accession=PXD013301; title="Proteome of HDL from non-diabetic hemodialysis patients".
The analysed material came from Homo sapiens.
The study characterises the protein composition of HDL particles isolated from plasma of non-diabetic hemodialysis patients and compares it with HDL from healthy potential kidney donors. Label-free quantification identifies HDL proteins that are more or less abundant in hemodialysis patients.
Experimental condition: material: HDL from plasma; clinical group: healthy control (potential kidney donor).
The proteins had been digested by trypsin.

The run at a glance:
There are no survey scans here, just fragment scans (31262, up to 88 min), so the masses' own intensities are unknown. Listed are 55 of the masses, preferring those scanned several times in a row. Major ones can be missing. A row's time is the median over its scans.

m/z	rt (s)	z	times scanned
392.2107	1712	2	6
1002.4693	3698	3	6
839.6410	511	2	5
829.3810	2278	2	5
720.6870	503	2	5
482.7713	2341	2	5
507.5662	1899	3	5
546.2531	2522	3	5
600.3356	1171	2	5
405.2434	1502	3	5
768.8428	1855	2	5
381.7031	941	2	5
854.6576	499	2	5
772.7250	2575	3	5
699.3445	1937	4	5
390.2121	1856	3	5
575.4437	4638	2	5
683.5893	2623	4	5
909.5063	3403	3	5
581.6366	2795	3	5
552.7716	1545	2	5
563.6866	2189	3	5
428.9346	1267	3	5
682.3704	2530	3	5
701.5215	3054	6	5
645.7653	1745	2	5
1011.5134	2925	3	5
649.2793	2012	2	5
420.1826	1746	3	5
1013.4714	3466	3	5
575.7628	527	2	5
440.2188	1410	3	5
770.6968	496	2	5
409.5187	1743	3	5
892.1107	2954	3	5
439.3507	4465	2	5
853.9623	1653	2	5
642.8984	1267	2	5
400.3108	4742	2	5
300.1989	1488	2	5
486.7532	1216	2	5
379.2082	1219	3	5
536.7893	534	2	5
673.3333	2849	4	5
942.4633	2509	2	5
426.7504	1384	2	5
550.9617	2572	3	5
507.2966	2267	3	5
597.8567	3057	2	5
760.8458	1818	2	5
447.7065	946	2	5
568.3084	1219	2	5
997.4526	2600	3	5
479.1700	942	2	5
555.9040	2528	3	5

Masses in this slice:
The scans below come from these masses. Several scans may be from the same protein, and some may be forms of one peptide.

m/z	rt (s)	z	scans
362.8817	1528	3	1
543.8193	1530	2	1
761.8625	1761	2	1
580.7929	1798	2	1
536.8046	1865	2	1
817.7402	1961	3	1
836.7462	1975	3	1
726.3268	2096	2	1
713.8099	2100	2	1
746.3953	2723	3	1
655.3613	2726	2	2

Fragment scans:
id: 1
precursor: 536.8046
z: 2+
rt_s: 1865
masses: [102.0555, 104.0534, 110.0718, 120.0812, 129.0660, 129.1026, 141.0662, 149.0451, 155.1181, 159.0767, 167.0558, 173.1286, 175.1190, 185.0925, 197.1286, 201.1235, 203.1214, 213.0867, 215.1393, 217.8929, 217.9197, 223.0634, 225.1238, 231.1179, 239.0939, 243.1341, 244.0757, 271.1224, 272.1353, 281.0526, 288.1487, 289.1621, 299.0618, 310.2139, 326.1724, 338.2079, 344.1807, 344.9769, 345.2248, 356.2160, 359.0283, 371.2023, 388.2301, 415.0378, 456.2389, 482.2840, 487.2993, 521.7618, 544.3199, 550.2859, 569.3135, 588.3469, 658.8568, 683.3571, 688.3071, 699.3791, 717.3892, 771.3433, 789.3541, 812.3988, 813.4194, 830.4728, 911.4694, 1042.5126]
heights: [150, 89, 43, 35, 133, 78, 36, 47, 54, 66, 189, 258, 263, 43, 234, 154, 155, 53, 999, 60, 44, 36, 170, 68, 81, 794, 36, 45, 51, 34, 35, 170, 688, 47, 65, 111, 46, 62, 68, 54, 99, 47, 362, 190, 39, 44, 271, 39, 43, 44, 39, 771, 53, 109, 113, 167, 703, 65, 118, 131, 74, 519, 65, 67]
Peak labels:
215.1393 a2+
243.1341 b2+
588.3469 y5+
717.3892 y6+
830.4728 y7+
388.2301 y3+
487.2993 y4+
175.1190 y1+
173.1286 int. TV-CO
225.1238 b2-H2O+
289.1621 y2+
699.3791 y6-H2O+
201.1235 int. TV
102.0555 a1+
338.2079 b3-H2O+
326.1724 int. LET-H2O
356.2160 b3+
272.1353 y2-NH3+
371.2023 y3-NH3+
344.1807 int. LET
Best match: ELLETVVNR (very strong)
From: Apolipoprotein C-IV (APOC4, P55056)
Probable co-eluting peptide: MRPSTDTITVMVENSHGLR/4 at m/z 536.77, with b2+ 288.1487, y3+ 345.2248, y4+ 482.2840, y5+ 569.3135, y6+ 683.3571, b6+ 688.3071, b7+ 789.3541, y7+ 812.3988, y8+ 911.4694, y9+ 1042.5126

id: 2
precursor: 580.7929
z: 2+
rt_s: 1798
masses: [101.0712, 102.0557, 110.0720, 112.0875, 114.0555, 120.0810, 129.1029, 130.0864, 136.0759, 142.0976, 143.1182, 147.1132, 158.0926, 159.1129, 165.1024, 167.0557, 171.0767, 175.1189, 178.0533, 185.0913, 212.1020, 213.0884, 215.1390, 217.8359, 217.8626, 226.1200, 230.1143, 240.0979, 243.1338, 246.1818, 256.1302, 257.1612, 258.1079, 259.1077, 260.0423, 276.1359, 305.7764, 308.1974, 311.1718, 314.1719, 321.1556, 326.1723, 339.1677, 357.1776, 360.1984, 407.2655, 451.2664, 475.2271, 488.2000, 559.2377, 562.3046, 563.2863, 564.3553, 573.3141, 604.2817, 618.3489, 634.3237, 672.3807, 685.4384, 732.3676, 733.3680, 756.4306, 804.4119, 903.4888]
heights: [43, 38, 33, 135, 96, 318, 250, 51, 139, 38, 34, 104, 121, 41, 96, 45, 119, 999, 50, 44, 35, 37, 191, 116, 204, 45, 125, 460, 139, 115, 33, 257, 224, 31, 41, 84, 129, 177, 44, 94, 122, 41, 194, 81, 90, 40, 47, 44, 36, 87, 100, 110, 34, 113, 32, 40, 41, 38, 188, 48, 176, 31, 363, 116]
Peak labels:
240.0979 b3-H2O+
804.4119 y8+
129.1029 y1-H2O+
258.1079 b3+
339.1677 b4-H2O+
733.3680 y7+
230.1143 a3+
171.0767 b2+
903.4888 y9+
246.1818 y2+
147.1132 y1+
114.0555 b1+
357.1776 b4+
130.0864 y1-NH3+
618.3489 y6+
Best match: [Acetyl]-AGSVADSDAVVK (very strong)
From: Galectin-related protein (LGALSL, Q3ZCW2)

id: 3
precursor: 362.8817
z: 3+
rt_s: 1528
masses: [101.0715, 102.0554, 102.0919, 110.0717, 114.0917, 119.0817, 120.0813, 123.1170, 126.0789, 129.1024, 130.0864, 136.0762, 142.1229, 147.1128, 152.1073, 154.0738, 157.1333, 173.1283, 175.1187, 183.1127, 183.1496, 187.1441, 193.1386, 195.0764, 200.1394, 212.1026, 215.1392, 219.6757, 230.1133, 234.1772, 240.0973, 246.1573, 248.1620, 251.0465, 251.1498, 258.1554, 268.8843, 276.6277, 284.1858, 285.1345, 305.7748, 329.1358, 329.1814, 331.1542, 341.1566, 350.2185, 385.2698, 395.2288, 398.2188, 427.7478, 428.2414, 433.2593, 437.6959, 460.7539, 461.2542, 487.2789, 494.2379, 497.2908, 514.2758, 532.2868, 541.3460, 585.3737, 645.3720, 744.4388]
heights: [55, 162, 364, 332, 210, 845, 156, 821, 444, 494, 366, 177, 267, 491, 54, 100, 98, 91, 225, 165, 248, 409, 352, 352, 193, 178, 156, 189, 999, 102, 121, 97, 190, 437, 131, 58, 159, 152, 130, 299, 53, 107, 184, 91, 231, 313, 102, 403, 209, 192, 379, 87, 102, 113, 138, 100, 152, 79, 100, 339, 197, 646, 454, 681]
Peak labels:
744.4388 y6+
129.1024 y1-H2O+
147.1128 y1+
645.3720 y5+
187.1441 a2+
395.2288 y3+
428.2414 y7-NH3++
130.0864 y1-NH3+
532.2868 y4+
110.0717 imm. H
350.2185 int. VLH
398.2188 int. LHF
427.7478 y7-H2O++
248.1620 y2+
329.1814 int. TQV
215.1392 b2+
120.0813 imm. F
514.2758 y4-H2O+
487.2789 y8++
497.2908 int. VLHF
101.0715 imm. Q
Best match: ITQVLHFTK (very strong)
From: Complement C4-B (C4B, P0C0L5) (or a close relative)

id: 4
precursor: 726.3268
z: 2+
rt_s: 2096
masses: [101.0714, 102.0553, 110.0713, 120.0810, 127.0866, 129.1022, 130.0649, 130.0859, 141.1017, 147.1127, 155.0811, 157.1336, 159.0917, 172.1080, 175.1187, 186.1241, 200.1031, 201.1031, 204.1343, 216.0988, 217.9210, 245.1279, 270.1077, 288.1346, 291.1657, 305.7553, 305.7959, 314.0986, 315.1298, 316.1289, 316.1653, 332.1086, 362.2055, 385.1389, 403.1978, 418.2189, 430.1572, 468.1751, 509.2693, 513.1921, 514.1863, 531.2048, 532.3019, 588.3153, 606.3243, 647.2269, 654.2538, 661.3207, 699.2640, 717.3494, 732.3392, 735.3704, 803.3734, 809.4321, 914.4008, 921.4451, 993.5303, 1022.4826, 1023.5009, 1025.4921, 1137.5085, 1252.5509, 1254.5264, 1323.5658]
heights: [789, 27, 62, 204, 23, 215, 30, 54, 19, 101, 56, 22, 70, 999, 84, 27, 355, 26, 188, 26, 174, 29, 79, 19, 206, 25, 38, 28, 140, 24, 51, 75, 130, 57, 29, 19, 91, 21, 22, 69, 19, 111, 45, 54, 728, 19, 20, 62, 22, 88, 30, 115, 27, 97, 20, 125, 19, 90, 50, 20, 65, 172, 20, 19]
Peak labels:
172.1080 a2+
101.0714 a1+
606.3243 y6+
200.1031 b2+
129.1022 y1-H2O+
291.1657 y3+
120.0810 imm. F
204.1343 y2+
1252.5509 y11+
315.1298 b3+
362.2055 y4+
921.4451 y8+
735.3704 y7+
531.2048 b5+
147.1127 y1+
430.1572 b4+
717.3494 y7-H2O+
332.1086 int. DDT
159.0917 imm. W
513.1921 b5-H2O+
588.3153 y6-H2O+
130.0859 y1-NH3+
316.1653 int. PFA
403.1978 int. PFAS
245.1279 int. PF
314.0986 int. DDT-H2O
186.1241 y2-H2O+
102.0553 imm. E
216.0988 int. ASG
316.1289 int. WE
509.2693 y5+
288.1346 int. TW
Best match: [Carbamidomethyl]-AADDTWEPFASGK (moderate)
From: Transthyretin (TTR, P02766), if the peptide is right

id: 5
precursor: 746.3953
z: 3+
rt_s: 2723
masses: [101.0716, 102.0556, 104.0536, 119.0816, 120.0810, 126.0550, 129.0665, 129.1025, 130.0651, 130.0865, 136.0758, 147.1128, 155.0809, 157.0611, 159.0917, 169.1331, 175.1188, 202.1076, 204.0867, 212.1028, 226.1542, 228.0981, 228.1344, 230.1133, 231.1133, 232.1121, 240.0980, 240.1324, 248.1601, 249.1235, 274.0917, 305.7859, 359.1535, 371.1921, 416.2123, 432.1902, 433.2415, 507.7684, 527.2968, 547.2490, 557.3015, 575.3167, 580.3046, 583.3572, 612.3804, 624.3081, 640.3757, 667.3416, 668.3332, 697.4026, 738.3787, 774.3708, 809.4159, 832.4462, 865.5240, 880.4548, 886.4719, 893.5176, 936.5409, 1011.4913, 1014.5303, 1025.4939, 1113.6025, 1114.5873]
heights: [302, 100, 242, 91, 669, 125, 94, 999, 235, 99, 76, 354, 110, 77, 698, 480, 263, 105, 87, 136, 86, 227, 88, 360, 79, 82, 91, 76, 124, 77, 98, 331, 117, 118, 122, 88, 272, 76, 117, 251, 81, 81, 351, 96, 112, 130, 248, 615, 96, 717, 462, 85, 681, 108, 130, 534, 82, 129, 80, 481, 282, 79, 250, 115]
Peak labels:
129.1025 y1-H2O+
159.0917 imm. W
809.4159 y8+
120.0810 imm. F
667.3416 y6+
880.4548 y9+
1011.4913 y10+
738.3787 y7+
230.1133 int. QT
147.1128 y1+
580.3046 y5+
101.0716 imm. Q
1014.5303 b9+
433.2415 y4+
1113.6025 b10+
104.0536 imm. M
228.0981 b3-H2O+
212.1028 int. QT-H2O
248.1601 y2+
416.2123 y4-NH3+
130.0865 y1-NH3+
228.1344 int. QV
432.1902 b4+
886.4719 b8+
557.3015 b10++
157.0611 b2-H2O+
507.7684 b9++
Best match: SSAWVNKIQVLMAAASFGQTK (very strong)
From: Platelet-activating factor acetylhydrolase (PLA2G7, Q13093)

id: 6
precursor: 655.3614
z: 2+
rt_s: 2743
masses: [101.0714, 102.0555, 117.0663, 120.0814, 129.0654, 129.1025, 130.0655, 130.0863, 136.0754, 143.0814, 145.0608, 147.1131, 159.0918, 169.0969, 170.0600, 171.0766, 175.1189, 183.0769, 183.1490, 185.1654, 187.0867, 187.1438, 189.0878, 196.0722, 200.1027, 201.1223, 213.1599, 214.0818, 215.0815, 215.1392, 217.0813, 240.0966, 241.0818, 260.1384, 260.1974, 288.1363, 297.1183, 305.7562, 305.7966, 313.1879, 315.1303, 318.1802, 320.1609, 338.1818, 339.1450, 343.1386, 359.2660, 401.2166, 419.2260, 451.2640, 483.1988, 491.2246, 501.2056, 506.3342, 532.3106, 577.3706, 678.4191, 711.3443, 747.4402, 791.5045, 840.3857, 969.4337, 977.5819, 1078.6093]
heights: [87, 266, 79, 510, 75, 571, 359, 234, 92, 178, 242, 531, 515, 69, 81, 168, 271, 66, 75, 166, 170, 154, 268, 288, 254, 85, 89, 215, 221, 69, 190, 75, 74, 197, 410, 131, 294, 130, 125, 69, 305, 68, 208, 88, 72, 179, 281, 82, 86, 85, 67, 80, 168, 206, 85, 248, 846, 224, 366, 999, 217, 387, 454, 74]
Peak labels:
791.5045 y7+
678.4191 y6+
129.1025 y1-H2O+
147.1131 y1+
159.0918 imm. W
120.0814 imm. F
977.5819 y8+
260.1974 y2+
315.1303 b4-H2O+
359.2660 y3+
189.0878 int. ST
577.3706 y5+
145.0608 b2+
130.0863 y1-NH3+
214.0818 b3-H2O+
320.1609 int. TAF
506.3342 y4+
260.1384 int. TW-CO
171.0766 int. ST-H2O
501.2056 b5-H2O+
185.1654 int. VL-CO
187.1438 int. LT-CO
288.1363 int. TW
213.1599 int. VL
419.2260 int. TAFV
401.2166 int. TWL
117.0663 a2+
215.1392 int. LT
318.1802 int. AFV
Best match: GSSTWLTAFVLK (very strong)
From: Complement C4-B (C4B, P0C0L5)

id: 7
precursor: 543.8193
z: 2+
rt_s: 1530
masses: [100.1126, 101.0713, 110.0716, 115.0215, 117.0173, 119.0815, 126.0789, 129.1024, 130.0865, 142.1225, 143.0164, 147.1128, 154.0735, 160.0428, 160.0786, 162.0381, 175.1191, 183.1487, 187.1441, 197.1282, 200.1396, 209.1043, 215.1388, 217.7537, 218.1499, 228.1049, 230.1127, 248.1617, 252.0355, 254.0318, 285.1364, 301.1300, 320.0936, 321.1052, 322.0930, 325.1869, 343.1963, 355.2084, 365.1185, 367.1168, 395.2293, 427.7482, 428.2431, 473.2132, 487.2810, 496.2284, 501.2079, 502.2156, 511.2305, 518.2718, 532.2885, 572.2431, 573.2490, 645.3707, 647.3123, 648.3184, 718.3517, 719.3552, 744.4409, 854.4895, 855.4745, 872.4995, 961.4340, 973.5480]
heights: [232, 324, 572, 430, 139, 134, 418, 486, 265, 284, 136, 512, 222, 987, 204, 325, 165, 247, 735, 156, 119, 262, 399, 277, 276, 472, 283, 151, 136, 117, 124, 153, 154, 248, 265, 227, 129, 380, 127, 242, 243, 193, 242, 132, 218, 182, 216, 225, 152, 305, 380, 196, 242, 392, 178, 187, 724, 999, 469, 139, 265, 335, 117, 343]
The same neutral mass as scan 3, at another charge and at about the same time. Recurring here: that scan's b2+, y1+, y2+, y3+, y4+, y5+, y6+ and y8++.
Peak labels:
187.1441 a2+
110.0716 imm. H
147.1128 y1+
129.1024 y1-H2O+
744.4409 y6+
215.1388 b2+
645.3707 y5+
532.2885 y4+
973.5480 y8+
872.4995 y7+
101.0713 imm. Q
855.4745 y7-NH3+
130.0865 y1-NH3+
395.2293 y3+
428.2431 y7-NH3++
325.1869 b3-H2O+
487.2810 y8++
427.7482 y7-H2O++
197.1282 b2-H2O+
248.1617 y2+
854.4895 y7-H2O+
343.1963 b3+
Best match: ITQVLHFTK (very strong)
From: Complement C4-B (C4B, P0C0L5) (or a close relative)

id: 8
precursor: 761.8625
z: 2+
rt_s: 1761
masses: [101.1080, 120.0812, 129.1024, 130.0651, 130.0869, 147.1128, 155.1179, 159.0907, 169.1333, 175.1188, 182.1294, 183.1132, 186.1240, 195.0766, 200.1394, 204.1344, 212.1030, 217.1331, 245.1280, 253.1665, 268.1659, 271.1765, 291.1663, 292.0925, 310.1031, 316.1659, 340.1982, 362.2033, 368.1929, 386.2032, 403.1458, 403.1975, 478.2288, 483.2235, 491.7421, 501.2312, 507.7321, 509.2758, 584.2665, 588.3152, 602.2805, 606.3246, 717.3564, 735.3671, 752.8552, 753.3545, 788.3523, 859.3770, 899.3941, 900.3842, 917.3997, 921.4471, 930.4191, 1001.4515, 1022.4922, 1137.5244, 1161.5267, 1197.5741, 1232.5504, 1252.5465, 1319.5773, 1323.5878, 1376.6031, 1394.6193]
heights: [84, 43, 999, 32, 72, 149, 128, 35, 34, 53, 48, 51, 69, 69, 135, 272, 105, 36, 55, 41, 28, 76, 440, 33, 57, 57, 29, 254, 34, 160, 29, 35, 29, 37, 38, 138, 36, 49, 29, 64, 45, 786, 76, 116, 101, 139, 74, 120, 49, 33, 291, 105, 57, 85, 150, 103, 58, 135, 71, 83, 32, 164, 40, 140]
Peak labels:
129.1024 y1-H2O+
606.3246 y6+
291.1663 y3+
917.3997 b8+
204.1344 y2+
362.2033 y4+
1323.5878 y12+
386.2032 b4+
1022.4922 y9+
147.1128 y1+
1394.6193 y13+
753.3545 p-NH3++
501.2312 b5+
200.1394 b2+
735.3671 y7+
921.4471 y8+
1137.5244 y10+
752.8552 p-H2O++
101.1080 a1+
1252.5465 y11+
271.1765 b3+
717.3564 y7-H2O+
788.3523 b7+
130.0869 y1-NH3+
1232.5504 b11+
186.1240 y2-H2O+
588.3152 y6-H2O+
1161.5267 b10+
316.1659 int. PFA
245.1280 int. PF
183.1132 b2-NH3+
899.3941 b8-H2O+
509.2758 y5+
182.1294 b2-H2O+
602.2805 b6+
120.0812 imm. F
253.1665 b3-H2O+
1376.6031 b13+
483.2235 b5-H2O+
217.1331 int. PF-CO
507.7321 b9++
403.1975 int. PFAS
159.0907 imm. W
900.3842 b8-NH3+
1319.5773 b12+
403.1458 int. ADDT
584.2665 b6-H2O+
Best match: KAADDTWEPFASGK (very strong)
From: Transthyretin (TTR, P02766)
Probable co-eluting peptide: NPDPVAAPYC[Carbamidomethyl]YTR/2 at m/z 762.35, with y1+ 175.1188, b2+ 212.1030, y6+ 859.3770, y7+ 930.4191, y8+ 1001.4515, y10+ 1197.5741

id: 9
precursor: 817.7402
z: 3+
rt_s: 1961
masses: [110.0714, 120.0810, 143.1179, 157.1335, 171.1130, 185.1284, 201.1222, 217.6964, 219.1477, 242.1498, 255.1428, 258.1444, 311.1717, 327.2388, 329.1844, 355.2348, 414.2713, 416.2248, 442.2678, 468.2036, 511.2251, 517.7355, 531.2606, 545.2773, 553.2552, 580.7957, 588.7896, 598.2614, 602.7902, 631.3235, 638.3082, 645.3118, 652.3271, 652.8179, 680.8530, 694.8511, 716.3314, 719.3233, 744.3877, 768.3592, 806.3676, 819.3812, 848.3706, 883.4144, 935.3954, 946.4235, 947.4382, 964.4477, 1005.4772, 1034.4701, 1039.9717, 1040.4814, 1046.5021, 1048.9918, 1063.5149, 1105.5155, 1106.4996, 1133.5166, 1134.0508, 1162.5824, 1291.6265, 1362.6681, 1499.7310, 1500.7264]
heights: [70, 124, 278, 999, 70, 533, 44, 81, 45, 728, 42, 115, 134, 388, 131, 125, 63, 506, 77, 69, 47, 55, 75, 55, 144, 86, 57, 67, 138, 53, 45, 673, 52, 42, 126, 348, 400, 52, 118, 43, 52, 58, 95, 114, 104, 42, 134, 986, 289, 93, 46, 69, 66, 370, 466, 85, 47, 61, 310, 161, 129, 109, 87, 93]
Peak labels:
157.1335 a2+
964.4477 y9+
242.1498 b3+
645.3118 b12++
185.1284 b2+
416.2248 y4+
1063.5149 y10+
716.3314 y7+
327.2388 a4+
1048.9918 y19++
694.8511 b13++
1134.0508 y21++
1005.4772 y18++
143.1179 int. LG-CO
1162.5824 y11+
1291.6265 y12+
355.2348 b4+
120.0810 imm. F
744.3877 b14++
258.1444 int. GIS
883.4144 y16++
1362.6681 y13+
1500.7264 y14+ iso1
1499.7310 y14+
580.7957 b11++
442.2678 b5+
110.0714 imm. H
171.1130 int. LG
1040.4814 y19-NH3++
414.2713 a5+
545.2773 b10++
719.3233 int. PFHEHA
806.3676 y15-NH3++
201.1222 int. IS
255.1428 y2-NH3+
Best match: ALGISPFHEHAEVVFTANDSGPR (very strong)
From: Transthyretin (TTR, P02766)

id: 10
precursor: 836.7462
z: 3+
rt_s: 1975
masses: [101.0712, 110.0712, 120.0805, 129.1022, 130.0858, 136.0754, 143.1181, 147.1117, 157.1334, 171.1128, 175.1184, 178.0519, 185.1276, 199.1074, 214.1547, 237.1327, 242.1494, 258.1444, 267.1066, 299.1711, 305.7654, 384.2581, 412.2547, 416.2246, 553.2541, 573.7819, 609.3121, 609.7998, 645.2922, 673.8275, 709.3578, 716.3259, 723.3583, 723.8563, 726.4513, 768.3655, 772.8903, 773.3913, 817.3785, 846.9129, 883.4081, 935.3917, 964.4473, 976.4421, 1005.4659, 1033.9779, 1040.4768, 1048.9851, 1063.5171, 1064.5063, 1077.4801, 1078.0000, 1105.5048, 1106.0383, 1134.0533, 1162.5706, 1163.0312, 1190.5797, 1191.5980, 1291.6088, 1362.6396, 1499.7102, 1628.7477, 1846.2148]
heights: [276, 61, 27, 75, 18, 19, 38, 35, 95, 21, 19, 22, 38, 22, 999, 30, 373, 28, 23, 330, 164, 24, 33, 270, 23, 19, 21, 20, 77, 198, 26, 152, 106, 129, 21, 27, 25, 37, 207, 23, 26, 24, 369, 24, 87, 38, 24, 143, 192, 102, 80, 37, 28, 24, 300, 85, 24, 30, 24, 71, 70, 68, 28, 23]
Relative to scan 9, the neutral mass is about 57.02 Da heavier. Shared peaks include that scan's y11+, y12+, y13+, y14+, y16++, y18++, y19++ and y21++. Moved by the same mass, divided by the ion's charge: that scan's b2+ to 242.1494, b3+ to 299.1711, b4+ to 412.2547, b10++ to 573.7819, b11++ to 609.3121.
Peak labels:
214.1547 a2+
242.1494 b2+
964.4473 y9+
299.1711 b3+
1134.0533 y21++
101.0712 a1+
416.2246 y4+
817.3785 y8+
673.8275 b12++
1063.5171 y10+
716.3259 y7+
1048.9851 y19++
723.8563 b13++ iso1
723.3583 b13++
1005.4659 y18++
1162.5706 y11+
645.2922 y6+
1291.6088 y12+
1362.6396 y13+
1499.7102 y14+
110.0712 imm. H
143.1181 int. LG-CO
773.3913 b14++ iso1
412.2547 b4+
1190.5797 y22++
1628.7477 y15+
258.1444 int. GIS
120.0805 imm. F
883.4081 y16++
772.8903 b14++
1040.4768 y19-NH3++
384.2581 a4+
267.1066 int. HE
171.1128 int. LG
609.3121 b11++
573.7819 b10++
175.1184 y1+
Best match: [Carbamidomethyl]-ALGISPFHEHAEVVFTANDSGPR (moderate)
From: Transthyretin (TTR, P02766), if the peptide is right

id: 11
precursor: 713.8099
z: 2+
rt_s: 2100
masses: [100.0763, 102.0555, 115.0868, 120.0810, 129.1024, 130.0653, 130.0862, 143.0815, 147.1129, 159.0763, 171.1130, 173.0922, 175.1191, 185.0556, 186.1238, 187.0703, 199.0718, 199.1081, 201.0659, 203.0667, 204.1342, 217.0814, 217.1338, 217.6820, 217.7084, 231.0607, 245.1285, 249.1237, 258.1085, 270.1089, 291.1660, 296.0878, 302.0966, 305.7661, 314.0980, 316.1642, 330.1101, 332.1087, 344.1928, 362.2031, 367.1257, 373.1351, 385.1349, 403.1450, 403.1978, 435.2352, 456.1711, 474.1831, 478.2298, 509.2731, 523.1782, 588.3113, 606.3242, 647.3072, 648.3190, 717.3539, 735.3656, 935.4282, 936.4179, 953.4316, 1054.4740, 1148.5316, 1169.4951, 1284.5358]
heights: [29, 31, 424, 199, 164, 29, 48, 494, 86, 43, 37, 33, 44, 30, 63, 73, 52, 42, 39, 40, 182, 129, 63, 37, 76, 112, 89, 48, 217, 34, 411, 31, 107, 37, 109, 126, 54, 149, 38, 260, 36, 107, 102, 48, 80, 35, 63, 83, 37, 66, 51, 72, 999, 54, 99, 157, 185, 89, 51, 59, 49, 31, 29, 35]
Compared with scan 8, this peptide measures about 96.11 Da lighter. The peaks in common include scan 8's y1+, y2+, y3+, y4+, y5+, y6+ and y7+.
Peak labels:
606.3242 y6+
143.0815 b2+
115.0868 a2+
291.1660 y3+
362.2031 y4+
258.1085 b3+
120.0810 imm. F
735.3656 y7+
204.1342 y2+
129.1024 y1-H2O+
717.3539 y7-H2O+
332.1087 int. DDT
217.0814 int. DT
316.1642 int. PFA
231.0607 int. DD
314.0980 int. DDT-H2O
373.1351 b4+
302.0966 int. ADD
245.1285 int. PF
935.4282 y8-H2O+
147.1129 y1+
474.1831 b5+
403.1978 int. PFAS
187.0703 int. AD
588.3113 y6-H2O+
509.2731 y5+
186.1238 y2-H2O+
217.1338 int. PF-CO
456.1711 b5-H2O+
953.4316 y8+
199.0718 int. DT-H2O
936.4179 y8-NH3+
1054.4740 y9+
130.0862 y1-NH3+
403.1450 int. ADDT
159.0763 int. AS
203.0667 int. DD-CO
344.1928 y4-H2O+
1284.5358 y11+
102.0555 imm. E
Best match: AADDTW[Dioxidation]EPFASGK (strong)
From: Transthyretin (TTR, P02766)

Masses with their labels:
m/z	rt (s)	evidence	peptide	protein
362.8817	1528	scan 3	ITQVLHFTK	C4B (or a close relative)
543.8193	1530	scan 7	ITQVLHFTK	C4B (or a close relative)
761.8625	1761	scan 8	KAADDTWEPFASGK	TTR
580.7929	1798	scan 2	[Acetyl]-AGSVADSDAVVK	LGALSL
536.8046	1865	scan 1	ELLETVVNR	APOC4
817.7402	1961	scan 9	ALGISPFHEHAEVVFTANDSGPR	TTR
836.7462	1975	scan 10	[Carbamidomethyl]-ALGISPFHEHAEVVFTANDSGPR (uncertain)	TTR, if the peptide is right
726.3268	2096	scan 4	[Carbamidomethyl]-AADDTWEPFASGK (uncertain)	TTR, if the peptide is right
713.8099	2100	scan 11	AADDTW[Dioxidation]EPFASGK	TTR
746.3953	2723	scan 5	SSAWVNKIQVLMAAASFGQTK	PLA2G7
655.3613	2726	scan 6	GSSTWLTAFVLK	C4B

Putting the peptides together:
- Scans 3, 6 and 7: 2 peptides of Complement C4-B (C4B, P0C0L5). These scans cover residues 1073-1084 and 1647-1655 of its 1744 residues. 1 of the peptides could also come from a close relative.
- Scans 8, 9 and 11: 3 peptides of Transthyretin (TTR, P02766). These scans cover residues 55-68 and 101-123 of its 147 residues. Scans 4 and 10 may belong here too.